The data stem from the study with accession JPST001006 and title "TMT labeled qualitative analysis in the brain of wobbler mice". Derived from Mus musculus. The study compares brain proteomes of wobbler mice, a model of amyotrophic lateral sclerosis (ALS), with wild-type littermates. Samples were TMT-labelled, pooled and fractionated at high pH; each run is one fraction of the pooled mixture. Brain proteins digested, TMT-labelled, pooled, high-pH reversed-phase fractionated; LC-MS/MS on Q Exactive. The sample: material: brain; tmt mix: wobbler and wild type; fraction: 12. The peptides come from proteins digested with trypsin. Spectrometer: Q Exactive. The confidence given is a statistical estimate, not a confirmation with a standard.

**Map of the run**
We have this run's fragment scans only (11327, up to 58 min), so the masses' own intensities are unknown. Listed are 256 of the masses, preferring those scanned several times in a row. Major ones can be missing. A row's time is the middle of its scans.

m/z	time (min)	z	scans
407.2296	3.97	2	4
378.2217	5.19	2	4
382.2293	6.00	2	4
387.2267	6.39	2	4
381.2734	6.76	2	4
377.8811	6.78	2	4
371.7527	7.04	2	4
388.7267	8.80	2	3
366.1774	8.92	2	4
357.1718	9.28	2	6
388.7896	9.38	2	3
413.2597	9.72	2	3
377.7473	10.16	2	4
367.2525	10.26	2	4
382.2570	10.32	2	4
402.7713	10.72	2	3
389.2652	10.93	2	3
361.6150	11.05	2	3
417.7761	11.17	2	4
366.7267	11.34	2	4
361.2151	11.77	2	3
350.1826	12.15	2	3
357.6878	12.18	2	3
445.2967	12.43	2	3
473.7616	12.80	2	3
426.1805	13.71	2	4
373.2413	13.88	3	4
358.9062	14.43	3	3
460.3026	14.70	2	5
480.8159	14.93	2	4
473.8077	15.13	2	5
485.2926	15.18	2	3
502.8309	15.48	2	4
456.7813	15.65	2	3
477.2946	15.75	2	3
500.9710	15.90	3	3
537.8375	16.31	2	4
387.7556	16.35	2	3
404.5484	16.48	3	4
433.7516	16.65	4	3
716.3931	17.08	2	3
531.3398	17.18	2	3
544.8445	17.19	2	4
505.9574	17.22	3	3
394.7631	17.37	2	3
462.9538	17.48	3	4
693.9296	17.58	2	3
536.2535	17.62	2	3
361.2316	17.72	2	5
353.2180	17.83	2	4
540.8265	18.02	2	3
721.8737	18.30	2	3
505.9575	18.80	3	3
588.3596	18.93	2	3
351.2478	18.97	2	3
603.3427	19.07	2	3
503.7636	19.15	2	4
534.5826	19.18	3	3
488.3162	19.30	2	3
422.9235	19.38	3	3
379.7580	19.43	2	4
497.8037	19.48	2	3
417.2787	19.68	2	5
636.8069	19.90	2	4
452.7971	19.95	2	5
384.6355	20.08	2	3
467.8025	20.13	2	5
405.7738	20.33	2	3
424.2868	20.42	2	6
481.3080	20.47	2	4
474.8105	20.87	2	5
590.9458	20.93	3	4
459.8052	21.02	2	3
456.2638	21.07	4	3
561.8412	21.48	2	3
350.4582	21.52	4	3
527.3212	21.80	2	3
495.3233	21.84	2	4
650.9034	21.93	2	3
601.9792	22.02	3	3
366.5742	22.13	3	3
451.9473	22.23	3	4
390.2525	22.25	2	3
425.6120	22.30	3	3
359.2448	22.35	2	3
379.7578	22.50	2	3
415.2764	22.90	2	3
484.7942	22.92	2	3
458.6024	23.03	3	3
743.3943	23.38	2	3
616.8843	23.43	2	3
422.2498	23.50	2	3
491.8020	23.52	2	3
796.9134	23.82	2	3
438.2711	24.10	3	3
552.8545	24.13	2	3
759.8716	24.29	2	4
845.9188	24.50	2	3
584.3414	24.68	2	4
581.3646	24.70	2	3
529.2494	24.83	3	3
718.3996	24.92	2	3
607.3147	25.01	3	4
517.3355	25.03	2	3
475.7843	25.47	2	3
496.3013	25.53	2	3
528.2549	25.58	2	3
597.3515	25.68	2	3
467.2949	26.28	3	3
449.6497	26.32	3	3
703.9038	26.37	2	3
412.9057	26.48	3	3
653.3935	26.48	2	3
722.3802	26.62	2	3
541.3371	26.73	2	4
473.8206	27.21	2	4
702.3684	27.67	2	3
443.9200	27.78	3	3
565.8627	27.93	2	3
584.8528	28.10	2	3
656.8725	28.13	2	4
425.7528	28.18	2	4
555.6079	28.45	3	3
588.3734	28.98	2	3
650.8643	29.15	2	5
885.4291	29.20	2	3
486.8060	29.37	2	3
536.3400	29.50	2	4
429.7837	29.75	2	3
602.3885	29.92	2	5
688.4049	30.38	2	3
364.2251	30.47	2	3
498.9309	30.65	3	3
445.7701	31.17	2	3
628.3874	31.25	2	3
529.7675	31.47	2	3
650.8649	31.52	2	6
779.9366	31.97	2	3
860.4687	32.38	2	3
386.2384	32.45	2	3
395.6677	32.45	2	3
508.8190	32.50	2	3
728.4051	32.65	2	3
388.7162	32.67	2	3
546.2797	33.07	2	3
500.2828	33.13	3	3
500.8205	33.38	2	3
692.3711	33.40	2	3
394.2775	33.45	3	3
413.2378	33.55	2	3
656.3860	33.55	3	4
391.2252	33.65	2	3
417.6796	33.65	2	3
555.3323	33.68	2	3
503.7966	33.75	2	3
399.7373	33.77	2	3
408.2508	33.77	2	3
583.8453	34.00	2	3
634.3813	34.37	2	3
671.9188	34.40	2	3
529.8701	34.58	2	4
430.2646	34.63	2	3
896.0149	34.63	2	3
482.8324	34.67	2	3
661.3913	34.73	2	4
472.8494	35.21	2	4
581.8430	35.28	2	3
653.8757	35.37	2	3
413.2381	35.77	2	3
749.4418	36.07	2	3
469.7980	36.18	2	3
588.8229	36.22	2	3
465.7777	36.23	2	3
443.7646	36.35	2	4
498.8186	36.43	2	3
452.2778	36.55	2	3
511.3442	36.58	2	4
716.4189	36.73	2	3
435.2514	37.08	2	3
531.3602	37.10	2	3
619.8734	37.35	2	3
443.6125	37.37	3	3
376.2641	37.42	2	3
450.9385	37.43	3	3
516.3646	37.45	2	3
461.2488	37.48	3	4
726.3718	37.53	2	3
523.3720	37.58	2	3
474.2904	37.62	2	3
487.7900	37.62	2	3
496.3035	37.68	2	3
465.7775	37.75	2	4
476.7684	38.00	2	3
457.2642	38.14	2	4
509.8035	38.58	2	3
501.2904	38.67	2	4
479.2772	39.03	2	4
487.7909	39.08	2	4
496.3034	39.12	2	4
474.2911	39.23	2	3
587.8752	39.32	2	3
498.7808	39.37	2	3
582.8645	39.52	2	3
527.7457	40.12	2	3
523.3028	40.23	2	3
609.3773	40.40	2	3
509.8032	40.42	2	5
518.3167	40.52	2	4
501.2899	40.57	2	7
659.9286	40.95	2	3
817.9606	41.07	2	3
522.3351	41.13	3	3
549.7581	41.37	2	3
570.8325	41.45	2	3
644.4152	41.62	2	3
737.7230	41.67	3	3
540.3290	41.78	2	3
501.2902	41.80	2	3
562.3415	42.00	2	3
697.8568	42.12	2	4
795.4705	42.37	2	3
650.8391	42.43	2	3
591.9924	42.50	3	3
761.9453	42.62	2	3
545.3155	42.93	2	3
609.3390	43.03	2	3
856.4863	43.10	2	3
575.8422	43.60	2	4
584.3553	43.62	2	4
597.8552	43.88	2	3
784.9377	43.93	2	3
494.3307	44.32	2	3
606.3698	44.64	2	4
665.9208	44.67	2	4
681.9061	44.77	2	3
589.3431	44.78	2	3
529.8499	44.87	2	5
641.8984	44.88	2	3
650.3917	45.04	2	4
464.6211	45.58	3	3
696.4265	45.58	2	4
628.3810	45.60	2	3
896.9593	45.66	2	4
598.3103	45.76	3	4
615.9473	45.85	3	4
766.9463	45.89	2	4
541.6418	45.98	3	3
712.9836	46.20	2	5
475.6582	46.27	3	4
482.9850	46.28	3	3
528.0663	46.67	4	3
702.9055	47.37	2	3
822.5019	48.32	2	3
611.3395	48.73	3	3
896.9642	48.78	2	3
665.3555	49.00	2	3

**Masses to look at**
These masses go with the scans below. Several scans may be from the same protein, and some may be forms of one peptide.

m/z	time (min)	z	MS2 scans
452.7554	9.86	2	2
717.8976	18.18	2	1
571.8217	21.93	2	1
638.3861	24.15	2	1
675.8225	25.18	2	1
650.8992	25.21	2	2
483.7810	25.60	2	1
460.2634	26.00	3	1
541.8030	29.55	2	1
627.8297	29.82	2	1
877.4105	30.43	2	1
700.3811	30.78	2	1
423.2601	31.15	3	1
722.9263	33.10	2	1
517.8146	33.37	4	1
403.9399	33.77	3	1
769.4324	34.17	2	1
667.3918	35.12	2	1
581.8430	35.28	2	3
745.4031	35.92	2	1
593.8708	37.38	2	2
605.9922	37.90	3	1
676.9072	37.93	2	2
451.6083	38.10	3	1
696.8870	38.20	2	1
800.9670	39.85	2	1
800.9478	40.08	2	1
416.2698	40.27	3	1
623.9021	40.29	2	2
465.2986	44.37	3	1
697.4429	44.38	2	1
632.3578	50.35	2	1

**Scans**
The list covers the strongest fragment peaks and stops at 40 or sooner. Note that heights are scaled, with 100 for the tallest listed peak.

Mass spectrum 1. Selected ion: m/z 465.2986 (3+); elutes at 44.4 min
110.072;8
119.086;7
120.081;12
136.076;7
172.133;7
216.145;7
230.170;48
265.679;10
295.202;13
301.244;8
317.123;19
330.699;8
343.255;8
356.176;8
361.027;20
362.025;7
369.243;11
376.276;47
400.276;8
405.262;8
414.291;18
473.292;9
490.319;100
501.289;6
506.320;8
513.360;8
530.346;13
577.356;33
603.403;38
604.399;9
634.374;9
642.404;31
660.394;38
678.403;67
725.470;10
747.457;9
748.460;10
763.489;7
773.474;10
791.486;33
Peak annotations: y1 (376.276) | y2 (490.319) | y3 (603.403) | b1 (343.255) | b2 (414.291) | b3 (577.356) | b4 (678.403) | b5 (791.486) | y2-NH3 (473.292) | b4-H2O (660.394) | b5-H2O (773.474) | a5 (763.489) | immonium Y (136.076) | intact tag (230.170)
Rank 1: [TMT6plex]-LAYTLLNK[TMT6plex] - confident, 99%

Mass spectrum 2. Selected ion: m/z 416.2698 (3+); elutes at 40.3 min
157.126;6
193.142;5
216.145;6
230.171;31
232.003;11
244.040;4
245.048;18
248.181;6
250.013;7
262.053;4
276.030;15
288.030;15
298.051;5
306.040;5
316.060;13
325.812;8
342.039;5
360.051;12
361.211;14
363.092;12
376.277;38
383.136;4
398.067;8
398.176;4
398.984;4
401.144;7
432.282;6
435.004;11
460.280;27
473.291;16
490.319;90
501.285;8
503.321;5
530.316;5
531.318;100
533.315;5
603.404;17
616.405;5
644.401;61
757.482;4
Peak annotations: y1 (376.277) | y2 (490.319) | y3 (603.404) | b1 (361.211) | b2 (460.280) | b3 (531.318) | b4 (644.401) | b5 (757.482) | y2-NH3 (473.291) | a2 (432.282) | a3 (503.321) | a4 (616.405) | intact tag (230.171)
Rank 1: [TMT6plex]-MVALLNK[TMT6plex] - confident, 99%

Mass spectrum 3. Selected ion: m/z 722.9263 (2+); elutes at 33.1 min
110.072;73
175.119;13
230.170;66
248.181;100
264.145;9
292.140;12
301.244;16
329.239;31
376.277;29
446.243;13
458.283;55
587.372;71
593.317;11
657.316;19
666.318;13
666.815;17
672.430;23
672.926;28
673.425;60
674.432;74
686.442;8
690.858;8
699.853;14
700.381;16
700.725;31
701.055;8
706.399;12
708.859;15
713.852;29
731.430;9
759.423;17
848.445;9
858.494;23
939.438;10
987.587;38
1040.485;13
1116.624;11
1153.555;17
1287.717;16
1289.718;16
Peak annotations: y1 (376.277) | y3 (587.372) | y4 (686.442) | y7 (987.587) | y8 (1116.624) | b1 (329.239) | b2 (458.283) | b5 (759.423) | b6 (858.494) | a1 (301.244) | a5 (731.430) | intact tag (230.170)
Rank 1: [TMT6plex]-VEPGFVPNK[TMT6plex] - confident, 98%

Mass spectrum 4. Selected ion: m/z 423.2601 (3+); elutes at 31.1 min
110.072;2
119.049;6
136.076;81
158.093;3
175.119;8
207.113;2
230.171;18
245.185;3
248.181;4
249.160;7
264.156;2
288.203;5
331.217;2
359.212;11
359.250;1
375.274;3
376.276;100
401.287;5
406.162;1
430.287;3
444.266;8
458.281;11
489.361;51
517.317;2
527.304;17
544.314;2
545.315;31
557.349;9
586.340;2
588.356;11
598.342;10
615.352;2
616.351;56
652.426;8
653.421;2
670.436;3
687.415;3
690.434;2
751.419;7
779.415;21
Peak annotations: y1 (376.276) | y2 (489.361) | y2^2 (245.185) | y3 (652.426) | b1 (359.212) | b2 (458.281) | b3 (545.315) | b4 (616.351) | b5 (779.415) | y1-NH3 (359.250) | b3-H2O (527.304) | b4-H2O (598.342) | a1 (331.217) | a2 (430.287) | a3 (517.317) | a4 (588.356) | a5 (751.419) | immonium Y (136.076) | intact tag (230.171)
Rank 1: [TMT6plex]-EVSAYIK[TMT6plex] - confident, 99%

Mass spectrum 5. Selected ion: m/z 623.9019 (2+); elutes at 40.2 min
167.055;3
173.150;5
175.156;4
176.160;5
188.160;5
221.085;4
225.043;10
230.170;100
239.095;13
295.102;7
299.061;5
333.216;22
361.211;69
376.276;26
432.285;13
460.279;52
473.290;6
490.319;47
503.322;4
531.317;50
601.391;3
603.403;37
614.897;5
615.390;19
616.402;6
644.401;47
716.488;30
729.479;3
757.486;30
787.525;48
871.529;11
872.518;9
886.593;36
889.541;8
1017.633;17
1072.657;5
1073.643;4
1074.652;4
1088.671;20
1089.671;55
Same neutral mass as scan 2, at another charge and at about the same time. The peaks in common include that scan's b1, b2, b3, b4, b5, y1, y2 and y3.
Peak annotations: y1 (376.276) | y2 (490.319) | y3 (603.403) | y4 (716.488) | y5 (787.525) | y6 (886.593) | b1 (361.211) | b2 (460.279) | b3 (531.317) | b4 (644.401) | b5 (757.486) | b6 (871.529) | y2-NH3 (473.290) | a1 (333.216) | a2 (432.285) | a3 (503.322) | a4 (616.402) | prec-H2O^2 (614.897) | prec-NH3^2 (615.390) | intact tag (230.170)
Rank 1: [TMT6plex]-MVALLNK[TMT6plex] - confident, 99%

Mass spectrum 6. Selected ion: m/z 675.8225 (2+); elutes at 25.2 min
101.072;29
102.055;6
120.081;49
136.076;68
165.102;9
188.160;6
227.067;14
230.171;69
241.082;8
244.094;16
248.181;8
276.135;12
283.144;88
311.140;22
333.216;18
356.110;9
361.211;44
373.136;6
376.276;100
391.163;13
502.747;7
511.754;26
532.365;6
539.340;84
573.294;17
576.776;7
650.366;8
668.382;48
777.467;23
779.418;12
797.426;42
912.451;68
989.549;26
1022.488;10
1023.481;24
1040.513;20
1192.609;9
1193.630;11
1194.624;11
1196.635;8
Peak annotations: y1 (376.276) | y2 (539.340) | y3 (668.382) | y4 (797.426) | y5 (912.451) | y6 (1040.513) | b2 (311.140) | y3-H2O (650.366) | y4-H2O (779.418) | y6-NH3 (1023.481) | y6-H2O^2 (511.754) | a2 (283.144) | int(QD) (244.094) | int(FQ) (276.135) | int(QDE) (373.136) | int(FQD) (391.163) | immonium Q (101.072) | immonium E (102.055) | immonium F (120.081) | immonium Y (136.076) | intact tag (230.171)
Rank 1: YFQDEEYK[TMT6plex] - confident, 99%

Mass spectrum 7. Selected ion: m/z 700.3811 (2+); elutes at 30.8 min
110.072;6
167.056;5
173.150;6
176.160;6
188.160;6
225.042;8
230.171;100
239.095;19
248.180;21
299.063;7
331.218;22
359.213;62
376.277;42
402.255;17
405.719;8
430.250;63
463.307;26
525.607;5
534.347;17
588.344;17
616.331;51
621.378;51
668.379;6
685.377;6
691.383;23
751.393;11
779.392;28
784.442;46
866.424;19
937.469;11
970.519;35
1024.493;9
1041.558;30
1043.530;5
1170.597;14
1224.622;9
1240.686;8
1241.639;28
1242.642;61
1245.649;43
Peak annotations: y1 (376.277) | y2 (463.307) | y3 (534.347) | y4 (621.378) | y5 (784.442) | y6 (970.519) | y7 (1041.558) | b1 (359.213) | b2 (430.250) | b3 (616.331) | b4 (779.392) | b5 (866.424) | b6 (937.469) | b7 (1024.493) | a1 (331.218) | a2 (402.255) | a4 (751.393) | prec-H2O^2 (691.383) | intact tag (230.171)
Rank 1: [TMT6plex]-EAWYSASK[TMT6plex] - confident, 99%

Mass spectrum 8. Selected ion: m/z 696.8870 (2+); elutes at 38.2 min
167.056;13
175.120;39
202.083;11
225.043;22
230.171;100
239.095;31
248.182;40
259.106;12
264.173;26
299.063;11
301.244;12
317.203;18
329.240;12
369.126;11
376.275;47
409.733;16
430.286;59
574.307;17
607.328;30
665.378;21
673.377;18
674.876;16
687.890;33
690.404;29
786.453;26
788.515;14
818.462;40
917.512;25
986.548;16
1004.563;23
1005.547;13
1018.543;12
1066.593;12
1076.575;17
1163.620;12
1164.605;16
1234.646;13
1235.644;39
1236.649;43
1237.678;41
Peak annotations: y1 (175.120) | y5 (607.328) | y9 (1005.547) | y10 (1076.575) | b1 (317.203) | b4 (574.307) | b5 (673.377) | b6 (786.453) | b7 (917.512) | b8 (1018.543) | prec-H2O^2 (687.890) | intact tag (230.171)
Rank 1: [TMT6plex]-SAGEVLMTISR - confident, 99%

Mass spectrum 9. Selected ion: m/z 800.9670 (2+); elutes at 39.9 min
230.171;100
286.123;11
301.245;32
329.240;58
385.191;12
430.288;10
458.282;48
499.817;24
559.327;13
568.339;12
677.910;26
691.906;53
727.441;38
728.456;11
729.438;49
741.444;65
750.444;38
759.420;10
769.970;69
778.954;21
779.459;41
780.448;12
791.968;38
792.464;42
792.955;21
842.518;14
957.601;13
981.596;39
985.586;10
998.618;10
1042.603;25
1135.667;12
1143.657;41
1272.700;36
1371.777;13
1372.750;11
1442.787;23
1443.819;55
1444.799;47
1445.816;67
Peak annotations: y7 (759.420) | y9 (985.586) | y10 (1042.603) | y11 (1143.657) | y12 (1272.700) | b1 (329.240) | b2 (458.282) | b3 (559.327) | b5 (729.438) | b6 (842.518) | b7 (998.618) | b7^2 (499.817) | b11^2 (691.906) | b12^2 (741.444) | b7-NH3 (981.596) | b9-NH3 (1135.667) | b9-NH3^2 (568.339) | a1 (301.245) | a2 (430.288) | prec-H2O^2 (791.968) | prec-NH3^2 (792.464) | int(PGM) (286.123) | int(PGMV) (385.191) | intact tag (230.171)
Rank 1: [TMT6plex]-VETGILRPGMVVT - confident, 99%

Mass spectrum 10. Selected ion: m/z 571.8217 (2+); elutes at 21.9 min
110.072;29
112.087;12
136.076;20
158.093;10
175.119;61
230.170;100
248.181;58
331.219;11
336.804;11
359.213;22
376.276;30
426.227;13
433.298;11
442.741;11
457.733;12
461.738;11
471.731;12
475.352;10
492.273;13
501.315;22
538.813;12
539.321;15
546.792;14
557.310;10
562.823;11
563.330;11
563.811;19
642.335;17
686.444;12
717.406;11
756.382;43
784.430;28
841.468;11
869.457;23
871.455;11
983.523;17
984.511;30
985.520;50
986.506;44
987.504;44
Peak annotations: y1 (175.119) | y4 (501.315) | y7 (784.430) | b1 (359.213) | b4 (642.335) | b6 (869.457) | y1-NH3 (158.093) | a1 (331.219) | a6 (841.468) | prec-H2O^2 (562.823) | immonium R-NH3 (112.087) | intact tag (230.170)
Rank 1: [TMT6plex]-EGPENIVR - likely, 75%

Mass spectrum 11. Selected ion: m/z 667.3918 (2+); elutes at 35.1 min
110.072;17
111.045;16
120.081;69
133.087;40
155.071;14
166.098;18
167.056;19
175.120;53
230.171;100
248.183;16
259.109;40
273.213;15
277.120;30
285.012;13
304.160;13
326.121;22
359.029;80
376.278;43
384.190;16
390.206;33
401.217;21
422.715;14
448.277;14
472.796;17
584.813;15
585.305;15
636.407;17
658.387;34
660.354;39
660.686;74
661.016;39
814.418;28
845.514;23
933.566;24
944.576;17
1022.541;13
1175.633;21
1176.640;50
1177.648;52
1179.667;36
Peak annotations: y1 (175.120) | y2 (304.160) | y3 (401.217) | y5 (845.514) | y6 (944.576) | y6^2 (472.796) | b2 (277.120) | b3 (390.206) | b6 (933.566) | y3-NH3 (384.190) | b2-H2O (259.109) | prec-H2O^2 (658.387) | immonium F (120.081) | intact tag (230.171)
Rank 1: [Acetyl]-SFLVSK[TMT6plex]PER - probable, 90%

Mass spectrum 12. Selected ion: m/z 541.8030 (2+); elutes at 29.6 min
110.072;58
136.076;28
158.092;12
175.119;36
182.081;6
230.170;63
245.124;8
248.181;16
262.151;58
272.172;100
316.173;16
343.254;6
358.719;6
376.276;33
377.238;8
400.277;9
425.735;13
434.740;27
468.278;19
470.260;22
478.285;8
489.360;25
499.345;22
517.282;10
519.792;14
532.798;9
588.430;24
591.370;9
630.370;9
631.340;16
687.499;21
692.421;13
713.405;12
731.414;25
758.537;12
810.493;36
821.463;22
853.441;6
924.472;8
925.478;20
Peak annotations: y1 (175.119) | y2 (262.151) | b1 (377.238) | b2 (478.285) | b3 (591.370) | b4 (692.421) | b5 (821.463) | y1-NH3 (158.092) | y2-NH3 (245.124) | prec-H2O^2 (532.798) | intact tag (230.170)
Rank 1: [TMT6plex]-FTLTESR - confident, 99%

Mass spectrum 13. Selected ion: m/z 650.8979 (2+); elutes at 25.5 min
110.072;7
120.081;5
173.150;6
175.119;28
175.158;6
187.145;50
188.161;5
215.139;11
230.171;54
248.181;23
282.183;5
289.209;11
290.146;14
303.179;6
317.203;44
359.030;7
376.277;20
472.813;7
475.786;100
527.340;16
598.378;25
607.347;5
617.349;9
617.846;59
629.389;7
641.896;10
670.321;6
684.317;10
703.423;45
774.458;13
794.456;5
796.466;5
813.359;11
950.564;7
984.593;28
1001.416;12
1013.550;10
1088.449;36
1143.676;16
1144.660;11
Peak annotations: y1 (376.277) | y4 (703.423) | y5 (774.458) | y7 (984.593) | b1 (317.203) | b3 (527.340) | b4 (598.378) | a1 (289.209) | prec-H2O^2 (641.896) | int(PLA) (282.183) | intact tag (230.171)
Rank 1: [TMT6plex]-SPLAPTEK[TMT6plex] - confident, 99%

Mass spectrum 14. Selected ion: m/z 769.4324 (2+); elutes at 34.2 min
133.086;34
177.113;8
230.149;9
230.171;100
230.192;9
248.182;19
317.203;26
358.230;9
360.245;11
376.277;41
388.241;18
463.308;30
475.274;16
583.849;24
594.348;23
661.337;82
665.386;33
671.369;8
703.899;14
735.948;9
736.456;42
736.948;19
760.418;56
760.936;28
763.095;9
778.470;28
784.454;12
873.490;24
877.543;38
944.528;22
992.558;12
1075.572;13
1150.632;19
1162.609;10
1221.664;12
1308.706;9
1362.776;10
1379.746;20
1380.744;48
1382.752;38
Peak annotations: y1 (376.277) | y2 (463.308) | y3 (594.348) | y4 (665.386) | y5 (778.470) | y6 (877.543) | y7 (992.558) | y9 (1150.632) | y10 (1221.664) | b1 (317.203) | b2 (388.241) | b3 (475.274) | b5 (661.337) | b7 (873.490) | b8 (944.528) | b9 (1075.572) | b10 (1162.609) | a2 (360.245) | intact tag (230.171)
Rank 1: [TMT6plex]-SASADVLAMSK[TMT6plex] - confident, 99%

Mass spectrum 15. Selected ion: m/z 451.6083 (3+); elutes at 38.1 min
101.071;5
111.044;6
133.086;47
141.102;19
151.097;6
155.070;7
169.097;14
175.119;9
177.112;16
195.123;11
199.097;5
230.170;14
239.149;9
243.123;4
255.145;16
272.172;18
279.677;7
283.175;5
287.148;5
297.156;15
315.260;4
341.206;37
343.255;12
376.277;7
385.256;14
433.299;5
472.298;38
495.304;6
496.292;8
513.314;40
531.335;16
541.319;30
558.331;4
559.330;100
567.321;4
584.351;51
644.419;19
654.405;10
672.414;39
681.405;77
Peak annotations: y1 (175.119) | y2 (272.172) | y3 (385.256) | y4 (513.314) | y5 (584.351) | y6 (681.405) | y6^2 (341.206) | b1 (343.255) | b2 (472.298) | b3 (559.330) | b4 (672.414) | y2-NH3 (255.145) | y4-H2O (495.304) | y4-NH3 (496.292) | y5-NH3 (567.321) | b3-H2O (541.319) | b4-H2O (654.405) | a1 (315.260) | a3 (531.335) | a4 (644.419) | int(PA-CO) (141.102) | int(PA) (169.097) | int(PAQ) (297.156) | immonium Q (101.071) | intact tag (230.170)
Rank 1: [TMT6plex]-LESLPAQLPR - confident, 99%

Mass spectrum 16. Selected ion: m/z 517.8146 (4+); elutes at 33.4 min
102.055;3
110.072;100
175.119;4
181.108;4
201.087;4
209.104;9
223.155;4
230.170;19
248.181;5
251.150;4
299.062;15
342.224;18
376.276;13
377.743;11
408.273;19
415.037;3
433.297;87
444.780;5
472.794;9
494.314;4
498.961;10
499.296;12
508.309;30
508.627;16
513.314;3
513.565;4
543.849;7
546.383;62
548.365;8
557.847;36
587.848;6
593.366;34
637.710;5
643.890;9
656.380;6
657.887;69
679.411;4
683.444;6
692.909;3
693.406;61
Peak annotations: y1 (376.276) | y2 (433.297) | y3 (546.383) | y4 (683.444) | y4^2 (342.224) | y5^2 (377.743) | b3^2 (408.273) | b4^2 (472.794) | b5^2 (508.309) | b6^2 (557.847) | b7^2 (593.366) | b8^2 (657.887) | b9^2 (693.406) | prec-H2O^4 (513.314) | int(AH-CO) (181.108) | int(EA) (201.087) | int(AH) (209.104) | int(HL-CO) (223.155) | int(HL) (251.150) | immonium E (102.055) | immonium H (110.072) | intact tag (230.170) | prec-H2O^4+i (513.565)
Rank 1: [TMT6plex]-K[TMT6plex]LDEAVAEAHLGK[TMT6plex] - confident, 99%

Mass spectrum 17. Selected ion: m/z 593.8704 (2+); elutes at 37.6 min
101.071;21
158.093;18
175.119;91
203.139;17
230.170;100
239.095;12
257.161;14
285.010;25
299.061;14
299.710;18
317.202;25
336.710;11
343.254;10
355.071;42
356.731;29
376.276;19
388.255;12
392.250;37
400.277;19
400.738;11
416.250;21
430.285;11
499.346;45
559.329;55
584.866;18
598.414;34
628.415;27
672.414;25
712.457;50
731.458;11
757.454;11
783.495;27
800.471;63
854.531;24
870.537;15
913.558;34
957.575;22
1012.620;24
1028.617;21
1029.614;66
Peak annotations: y1 (175.119) | y5 (628.415) | y6 (757.454) | y7 (870.537) | b1 (317.202) | b2 (430.285) | b3 (559.329) | b4 (672.414) | b5 (800.471) | b6 (913.558) | b7 (1012.620) | y1-NH3 (158.093) | y2-NH3 (257.161) | prec-H2O^2 (584.866) | immonium Q (101.071) | intact tag (230.170)
Rank 1: [TMT6plex]-SIELQLVR - confident, 99%

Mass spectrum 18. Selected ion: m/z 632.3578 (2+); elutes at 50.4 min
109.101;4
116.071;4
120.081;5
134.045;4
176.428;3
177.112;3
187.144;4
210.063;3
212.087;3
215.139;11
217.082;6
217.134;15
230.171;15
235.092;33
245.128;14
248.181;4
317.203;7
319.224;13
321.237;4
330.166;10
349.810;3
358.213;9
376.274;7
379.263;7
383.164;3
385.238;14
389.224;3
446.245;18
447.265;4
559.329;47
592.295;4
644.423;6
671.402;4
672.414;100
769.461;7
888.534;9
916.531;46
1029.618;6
Peak annotations: nothing assigned
Rank 1: unknown

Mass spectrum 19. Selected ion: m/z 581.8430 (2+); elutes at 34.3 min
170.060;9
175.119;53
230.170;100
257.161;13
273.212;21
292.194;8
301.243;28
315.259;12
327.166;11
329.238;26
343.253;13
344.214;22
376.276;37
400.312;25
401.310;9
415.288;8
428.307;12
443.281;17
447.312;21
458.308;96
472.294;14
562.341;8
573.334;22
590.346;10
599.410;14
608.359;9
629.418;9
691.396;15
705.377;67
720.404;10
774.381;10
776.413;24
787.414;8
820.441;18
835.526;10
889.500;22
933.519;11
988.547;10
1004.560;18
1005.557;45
Peak annotations: y1 (175.119) | y4 (458.308) | y5 (573.334) | y6 (720.404) | b1 (344.214) | b2 (443.281) | b3 (590.346) | b4 (705.377) | b5 (776.413) | b6 (889.500) | y2-NH3 (257.161) | a2 (415.288) | intact tag (230.170)
Rank 1: [TMT6plex]-NVFN[Deamidated]ALVR - confident, 99%

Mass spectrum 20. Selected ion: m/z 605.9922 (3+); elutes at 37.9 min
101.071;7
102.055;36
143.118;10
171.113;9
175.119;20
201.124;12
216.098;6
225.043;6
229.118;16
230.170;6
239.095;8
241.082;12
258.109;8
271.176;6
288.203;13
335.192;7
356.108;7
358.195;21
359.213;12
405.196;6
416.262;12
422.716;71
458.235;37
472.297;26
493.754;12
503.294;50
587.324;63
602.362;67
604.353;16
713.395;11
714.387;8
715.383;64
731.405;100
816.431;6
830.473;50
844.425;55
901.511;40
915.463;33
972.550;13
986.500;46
Peak annotations: y1 (175.119) | y2 (288.203) | y3 (416.262) | y4 (503.294) | y5 (602.362) | y6 (731.405) | y7 (830.473) | y8 (901.511) | y9 (972.550) | b1 (359.213) | b2 (472.297) | b3 (587.324) | b4 (715.383) | b5 (844.425) | b6 (915.463) | b7 (986.500) | y2-NH3 (271.176) | y6-H2O (713.395) | a5 (816.431) | int(AV-CO) (143.118) | int(AV) (171.113) | int(ID-CO) (201.124) | int(SQ) (216.098) | int(ID) (229.118) | int(QE) (258.109) | immonium Q (101.071) | immonium E (102.055) | intact tag (230.170)
Rank 1: [TMT6plex]-EIDQEAAVEVSQLR - confident, 99%

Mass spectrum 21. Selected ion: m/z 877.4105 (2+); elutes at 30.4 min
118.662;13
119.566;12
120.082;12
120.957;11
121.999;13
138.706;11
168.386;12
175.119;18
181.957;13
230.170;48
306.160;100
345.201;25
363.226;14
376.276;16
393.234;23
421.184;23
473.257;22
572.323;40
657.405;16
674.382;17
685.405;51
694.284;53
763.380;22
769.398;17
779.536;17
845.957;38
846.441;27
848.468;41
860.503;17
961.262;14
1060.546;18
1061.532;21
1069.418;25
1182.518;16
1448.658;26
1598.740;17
Peak annotations: y1 (175.119) | y2 (306.160) | y3 (421.184) | y6 (694.284) | y9 (1069.418) | y10 (1182.518) | b1 (345.201) | b2 (473.257) | b3 (572.323) | b4 (685.405) | b5 (848.468) | b7 (1060.546) | b11 (1448.658) | intact tag (230.170)
Rank 1: [TMT6plex]-DQVIYPDSADDMR - confident, 99%

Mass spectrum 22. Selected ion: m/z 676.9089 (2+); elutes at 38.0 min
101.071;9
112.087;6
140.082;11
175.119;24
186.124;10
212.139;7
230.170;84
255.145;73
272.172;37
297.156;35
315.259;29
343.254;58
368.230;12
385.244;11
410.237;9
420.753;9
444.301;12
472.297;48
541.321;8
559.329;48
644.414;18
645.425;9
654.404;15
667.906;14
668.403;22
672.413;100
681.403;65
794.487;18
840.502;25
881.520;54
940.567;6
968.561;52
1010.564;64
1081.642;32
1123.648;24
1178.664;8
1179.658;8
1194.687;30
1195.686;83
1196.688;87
The same neutral mass as scan 15, at another charge and at about the same time. The peaks in common include that scan's b1, b2, b3, b4, y1, y2 and y6.
Peak annotations: y1 (175.119) | y2 (272.172) | y6 (681.403) | y7 (794.487) | y8 (881.520) | y9 (1010.564) | b1 (343.254) | b2 (472.297) | b3 (559.329) | b4 (672.413) | b6 (840.502) | b7 (968.561) | b8 (1081.642) | y2-NH3 (255.145) | y3-NH3 (368.230) | b3-H2O (541.321) | b4-H2O (654.404) | a1 (315.259) | a2 (444.301) | a4 (644.414) | a7 (940.567) | prec-H2O^2 (667.906) | int(PAQ) (297.156) | int(LPAQ) (410.237) | immonium Q (101.071) | immonium R-NH3 (112.087) | intact tag (230.170) | prec-H2O^2+i (668.403)
Rank 1: [TMT6plex]-LESLPAQLPR - confident, 99%

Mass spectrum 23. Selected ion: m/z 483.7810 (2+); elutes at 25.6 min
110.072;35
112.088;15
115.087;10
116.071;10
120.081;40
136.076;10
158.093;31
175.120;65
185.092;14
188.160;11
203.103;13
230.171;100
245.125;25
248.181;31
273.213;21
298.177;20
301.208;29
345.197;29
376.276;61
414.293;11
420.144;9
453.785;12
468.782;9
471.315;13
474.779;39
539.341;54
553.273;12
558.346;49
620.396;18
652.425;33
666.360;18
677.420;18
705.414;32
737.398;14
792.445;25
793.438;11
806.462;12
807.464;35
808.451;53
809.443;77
Peak annotations: y1 (175.120) | y5 (553.273) | y6 (666.360) | b1 (301.208) | b2 (414.293) | b3 (471.315) | b4 (558.346) | b5 (705.414) | b6 (792.445) | y1-NH3 (158.093) | y2-NH3 (245.125) | a1 (273.213) | a5 (677.420) | prec-H2O^2 (474.779) | immonium R-NH3 (112.088) | immonium F (120.081) | intact tag (230.171)
Rank 1: [TMT6plex]-ALGSFSR - confident, 99%

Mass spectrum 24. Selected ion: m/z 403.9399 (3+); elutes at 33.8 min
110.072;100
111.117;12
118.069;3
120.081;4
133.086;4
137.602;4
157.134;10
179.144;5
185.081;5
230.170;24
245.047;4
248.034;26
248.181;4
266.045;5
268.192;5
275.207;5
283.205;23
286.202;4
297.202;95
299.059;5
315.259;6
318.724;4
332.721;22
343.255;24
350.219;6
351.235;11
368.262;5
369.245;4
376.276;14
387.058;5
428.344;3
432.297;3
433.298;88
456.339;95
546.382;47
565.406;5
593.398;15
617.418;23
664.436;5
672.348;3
Peak annotations: y1 (376.276) | y2 (433.298) | y3 (546.382) | y4 (617.418) | b1 (343.255) | b2 (456.339) | b3 (593.398) | b3^2 (297.202) | b4 (664.436) | b4^2 (332.721) | a1 (315.259) | a2 (428.344) | a3 (565.406) | immonium H (110.072) | intact tag (230.170)
Rank 1: [TMT6plex]-ILHAIGK[TMT6plex] - likely, 70%; [TMT6plex]-ILHALGK[TMT6plex] - unlikely, 30%

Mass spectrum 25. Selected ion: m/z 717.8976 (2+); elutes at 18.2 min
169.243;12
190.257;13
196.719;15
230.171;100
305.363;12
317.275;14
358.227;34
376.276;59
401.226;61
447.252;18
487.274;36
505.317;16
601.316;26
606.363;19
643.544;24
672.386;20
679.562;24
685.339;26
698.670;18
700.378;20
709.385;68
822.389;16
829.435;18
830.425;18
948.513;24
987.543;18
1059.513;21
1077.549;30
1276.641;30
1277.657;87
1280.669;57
Peak annotations: y1 (376.276) | y2 (505.317) | y3 (606.363) | y6 (948.513) | y7 (1077.549) | b1 (358.227) | b2 (487.274) | b3 (601.316) | b4 (700.378) | b5 (829.435) | b7 (1059.513) | a4 (672.386) | prec-NH3^2 (709.385) | intact tag (230.171)
Rank 1: [TMT6plex]-QENVETEK[TMT6plex] - confident, 99%

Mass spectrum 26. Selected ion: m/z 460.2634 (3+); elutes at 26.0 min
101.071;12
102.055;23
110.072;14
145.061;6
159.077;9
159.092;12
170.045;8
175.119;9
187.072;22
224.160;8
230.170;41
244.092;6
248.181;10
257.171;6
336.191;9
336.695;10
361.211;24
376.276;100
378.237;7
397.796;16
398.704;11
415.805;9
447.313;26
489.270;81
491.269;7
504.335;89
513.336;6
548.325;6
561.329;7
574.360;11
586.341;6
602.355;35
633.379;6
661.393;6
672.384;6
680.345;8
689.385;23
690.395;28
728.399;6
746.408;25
Peak annotations: y1 (376.276) | y2 (447.313) | y2^2 (224.160) | y3 (504.335) | y4 (633.379) | y5 (690.395) | b1 (361.211) | b2 (489.270) | b3 (602.355) | b4 (689.385) | b5 (746.408) | y5-H2O (672.384) | y5-H2O^2 (336.695) | b5-H2O (728.399) | a3 (574.360) | a4 (661.393) | int(SG) (145.061) | int(GE-CO) (159.077) | int(GE) (187.072) | int(GEG) (244.092) | immonium Q (101.071) | immonium E (102.055) | intact tag (230.170)
Rank 1: [TMT6plex]-MQLSGEGAK[TMT6plex] - confident, 99%

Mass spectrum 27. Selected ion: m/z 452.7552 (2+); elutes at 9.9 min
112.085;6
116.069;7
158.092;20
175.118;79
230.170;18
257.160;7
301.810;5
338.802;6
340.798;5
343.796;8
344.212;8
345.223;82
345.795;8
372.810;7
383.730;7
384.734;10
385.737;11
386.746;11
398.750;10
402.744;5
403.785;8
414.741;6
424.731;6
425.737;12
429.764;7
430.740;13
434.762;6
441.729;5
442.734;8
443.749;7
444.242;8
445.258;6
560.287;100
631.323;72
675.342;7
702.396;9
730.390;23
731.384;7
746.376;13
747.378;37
Peak annotations: nothing assigned
Rank 1: no peptide assigned

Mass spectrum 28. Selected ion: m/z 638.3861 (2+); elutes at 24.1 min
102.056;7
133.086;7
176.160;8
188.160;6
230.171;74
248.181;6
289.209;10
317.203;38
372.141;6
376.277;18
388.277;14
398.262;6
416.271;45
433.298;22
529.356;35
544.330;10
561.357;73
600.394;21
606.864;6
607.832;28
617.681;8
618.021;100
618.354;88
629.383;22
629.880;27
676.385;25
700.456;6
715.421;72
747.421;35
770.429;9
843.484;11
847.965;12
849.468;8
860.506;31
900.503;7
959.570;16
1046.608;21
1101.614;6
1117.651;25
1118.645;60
Peak annotations: y1 (376.277) | y2 (433.298) | y3 (561.357) | y4 (676.385) | y5 (747.421) | y6 (860.506) | y7 (959.570) | b1 (317.203) | b2 (416.271) | b3 (529.356) | b4 (600.394) | b5 (715.421) | b6 (843.484) | b7 (900.503) | y3-NH3 (544.330) | b2-H2O (398.262) | a1 (289.209) | a2 (388.277) | prec-H2O^2 (629.383) | prec-NH3^2 (629.880) | intact tag (230.171)
Rank 1: [TMT6plex]-SVLADQGK[TMT6plex] - confident, 99%

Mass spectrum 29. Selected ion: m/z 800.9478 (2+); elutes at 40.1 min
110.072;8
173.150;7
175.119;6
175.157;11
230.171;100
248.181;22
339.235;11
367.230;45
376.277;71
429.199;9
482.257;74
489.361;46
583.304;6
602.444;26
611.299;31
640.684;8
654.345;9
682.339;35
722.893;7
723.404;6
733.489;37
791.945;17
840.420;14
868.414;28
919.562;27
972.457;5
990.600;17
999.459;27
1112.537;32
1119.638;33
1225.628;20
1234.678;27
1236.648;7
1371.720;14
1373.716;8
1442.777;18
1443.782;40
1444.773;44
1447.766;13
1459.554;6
Peak annotations: y1 (376.277) | y2 (489.361) | y3 (602.444) | y4 (733.489) | y5 (919.562) | y6 (990.600) | y7 (1119.638) | y8 (1234.678) | b1 (367.230) | b2 (482.257) | b3 (611.299) | b4 (682.339) | b5 (868.414) | b6 (999.459) | b7 (1112.537) | b8 (1225.628) | a1 (339.235) | a3 (583.304) | a4 (654.345) | a5 (840.420) | prec-H2O^2 (791.945) | immonium H (110.072) | intact tag (230.171)
Rank 1: [TMT6plex]-HDEAWMILK[TMT6plex] - confident, 99%

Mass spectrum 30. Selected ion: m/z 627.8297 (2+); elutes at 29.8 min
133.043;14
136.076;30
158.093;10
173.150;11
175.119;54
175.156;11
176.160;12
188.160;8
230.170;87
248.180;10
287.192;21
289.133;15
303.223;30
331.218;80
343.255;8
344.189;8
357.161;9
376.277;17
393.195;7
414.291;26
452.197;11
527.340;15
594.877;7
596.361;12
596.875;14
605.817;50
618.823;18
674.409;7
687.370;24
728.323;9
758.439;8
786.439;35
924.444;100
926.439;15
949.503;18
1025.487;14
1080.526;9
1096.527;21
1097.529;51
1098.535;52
Peak annotations: y1 (175.119) | y5 (728.323) | y7 (924.444) | b1 (331.218) | b3 (527.340) | b4 (687.370) | b5 (786.439) | b6 (949.503) | y1-NH3 (158.093) | y2-NH3 (289.133) | y3-NH3 (452.197) | a1 (303.223) | a5 (758.439) | prec-H2O^2 (618.823) | int(PVC[Carbamidomethyl]) (357.161) | immonium C(cam) (133.043) | immonium Y (136.076) | intact tag (230.170)
Rank 1: [TMT6plex]-TPVC[Carbamidomethyl]VYMR - confident, 99%

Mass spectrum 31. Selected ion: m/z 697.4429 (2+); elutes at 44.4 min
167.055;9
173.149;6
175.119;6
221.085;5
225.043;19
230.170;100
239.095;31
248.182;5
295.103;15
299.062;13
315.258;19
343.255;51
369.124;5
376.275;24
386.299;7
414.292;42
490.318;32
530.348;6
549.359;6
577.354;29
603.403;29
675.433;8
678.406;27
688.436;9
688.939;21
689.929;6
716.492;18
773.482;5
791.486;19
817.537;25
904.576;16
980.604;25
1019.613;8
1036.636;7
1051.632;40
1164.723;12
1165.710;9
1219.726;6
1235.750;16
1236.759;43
Same neutral mass as scan 1, in a different charge state and at about the same time. Shared peaks include that scan's b1, b2, b3, b4, b5, y1, y2 and y3.
Peak annotations: y1 (376.275) | y2 (490.318) | y3 (603.403) | y4 (716.492) | y5 (817.537) | y6 (980.604) | y7 (1051.632) | b1 (343.255) | b2 (414.292) | b3 (577.354) | b4 (678.406) | b5 (791.486) | b6 (904.576) | b5-H2O (773.482) | a1 (315.258) | a2 (386.299) | a3 (549.359) | prec-H2O^2 (688.436) | prec-NH3^2 (688.939) | intact tag (230.170)
Rank 1: [TMT6plex]-LAYTLLNK[TMT6plex] - confident, 99%

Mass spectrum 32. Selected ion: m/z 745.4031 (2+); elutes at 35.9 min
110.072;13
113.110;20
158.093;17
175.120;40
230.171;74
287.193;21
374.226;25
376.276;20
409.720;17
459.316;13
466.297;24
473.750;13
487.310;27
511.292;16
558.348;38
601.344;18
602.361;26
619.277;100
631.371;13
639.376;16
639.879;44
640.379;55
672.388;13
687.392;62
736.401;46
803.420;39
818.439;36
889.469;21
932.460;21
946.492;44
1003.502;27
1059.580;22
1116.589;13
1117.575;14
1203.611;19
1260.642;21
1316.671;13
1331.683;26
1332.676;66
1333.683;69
Peak annotations: y1 (175.120) | y6 (601.344) | y7 (672.388) | y8 (803.420) | y9 (932.460) | y10 (1003.502) | y11 (1116.589) | y12 (1203.611) | b1 (287.193) | b2 (374.226) | b3 (487.310) | b4 (558.348) | b5 (687.392) | b6 (818.439) | b7 (889.469) | b8 (946.492) | b9 (1059.580) | y1-NH3 (158.093) | a3 (459.316) | prec-H2O^2 (736.401) | intact tag (230.171)
Rank 1: [TMT6plex]-GSLAEMAGLQAGR - confident, 99%

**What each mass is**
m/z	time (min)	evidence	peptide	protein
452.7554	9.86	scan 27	not assigned	-
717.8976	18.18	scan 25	[TMT6plex]-QENVETEK[TMT6plex]	Kif5c
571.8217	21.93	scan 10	[TMT6plex]-EGPENIVR (uncertain)	Aspscr1, if the peptide is right
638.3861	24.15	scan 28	[TMT6plex]-SVLADQGK[TMT6plex]	Bclaf1
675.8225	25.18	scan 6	YFQDEEYK[TMT6plex]	Sv2b
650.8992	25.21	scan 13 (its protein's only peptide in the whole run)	[TMT6plex]-SPLAPTEK[TMT6plex]	Lpgat1 (rests on one peptide)
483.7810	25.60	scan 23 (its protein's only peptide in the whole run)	[TMT6plex]-ALGSFSR	Map4 (rests on one peptide)
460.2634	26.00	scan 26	[TMT6plex]-MQLSGEGAK[TMT6plex]	Slc25a11
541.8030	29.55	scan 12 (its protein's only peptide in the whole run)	[TMT6plex]-FTLTESR	Pam (rests on one peptide)
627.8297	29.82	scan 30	[TMT6plex]-TPVC[Carbamidomethyl]VYMR	Aspscr1
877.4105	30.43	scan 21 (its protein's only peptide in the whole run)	[TMT6plex]-DQVIYPDSADDMR	Abcd2 (rests on one peptide)
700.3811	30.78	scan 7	[TMT6plex]-EAWYSASK[TMT6plex]	Wdfy3
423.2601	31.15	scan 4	[TMT6plex]-EVSAYIK[TMT6plex]	Eef1a2
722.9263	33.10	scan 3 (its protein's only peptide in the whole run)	[TMT6plex]-VEPGFVPNK[TMT6plex]	Stk32c (rests on one peptide)
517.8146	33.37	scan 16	[TMT6plex]-K[TMT6plex]LDEAVAEAHLGK[TMT6plex]	Ahcy
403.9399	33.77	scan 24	[TMT6plex]-ILHAIGK[TMT6plex] (I or L uncertain)	Maob (or a close relative)
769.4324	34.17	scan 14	[TMT6plex]-SASADVLAMSK[TMT6plex]	Uqcrfs1
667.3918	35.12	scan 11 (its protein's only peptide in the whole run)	[Acetyl]-SFLVSK[TMT6plex]PER	Strada (rests on one peptide)
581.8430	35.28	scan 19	[TMT6plex]-NVFN[Deamidated]ALVR	Slc25a11
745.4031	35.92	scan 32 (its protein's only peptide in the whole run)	[TMT6plex]-GSLAEMAGLQAGR	Prex1 (rests on one peptide)
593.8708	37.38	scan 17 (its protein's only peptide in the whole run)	[TMT6plex]-SIELQLVR	Vps26c (rests on one peptide)
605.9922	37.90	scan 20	[TMT6plex]-EIDQEAAVEVSQLR	Uqcrfs1
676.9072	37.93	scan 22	[TMT6plex]-LESLPAQLPR	Omg
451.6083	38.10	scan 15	[TMT6plex]-LESLPAQLPR	Omg
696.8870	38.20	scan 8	[TMT6plex]-SAGEVLMTISR	Wdfy3
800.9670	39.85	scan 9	[TMT6plex]-VETGILRPGMVVT	Eef1a2
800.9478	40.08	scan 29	[TMT6plex]-HDEAWMILK[TMT6plex]	Sv2b (or a close relative)
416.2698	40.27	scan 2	[TMT6plex]-MVALLNK[TMT6plex]	Ctnnb1
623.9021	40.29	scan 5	[TMT6plex]-MVALLNK[TMT6plex]	Ctnnb1
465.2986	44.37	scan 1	[TMT6plex]-LAYTLLNK[TMT6plex]	Dip2b (or a close relative)
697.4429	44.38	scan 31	[TMT6plex]-LAYTLLNK[TMT6plex]	Dip2b (or a close relative)
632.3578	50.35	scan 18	not assigned	-

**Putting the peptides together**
- Scans 4 and 9: 2 peptides of Elongation factor 1-alpha 2 (Eef1a2, P62631). These scans cover residues 173-179 and 267-279 of its 463 residues.
- Scans 6 and 29: 2 peptides of Synaptic vesicle glycoprotein 2B (Sv2b, Q8BG39). These scans cover residues 310-318 and 417-424 of its 683 residues. 1 of the peptides could also come from a close relative.
- Scans 7 and 8: 2 peptides of WD repeat and FYVE domain-containing protein 3 (Wdfy3, Q6VNB8). These scans cover residues 234-244 and 2812-2819 of its 3508 residues.
- Scans 14 and 20: 2 peptides of Cytochrome b-c1 complex subunit Rieske, mitochondrial (Uqcrfs1, Q9CR68). These scans cover residues 141-151 and 183-196 of its 274 residues.
- Scans 19 and 26: 2 peptides of Mitochondrial 2-oxoglutarate/malate carrier protein (Slc25a11, Q9CR62). These scans cover residues 49-57 and 163-170 of its 314 residues.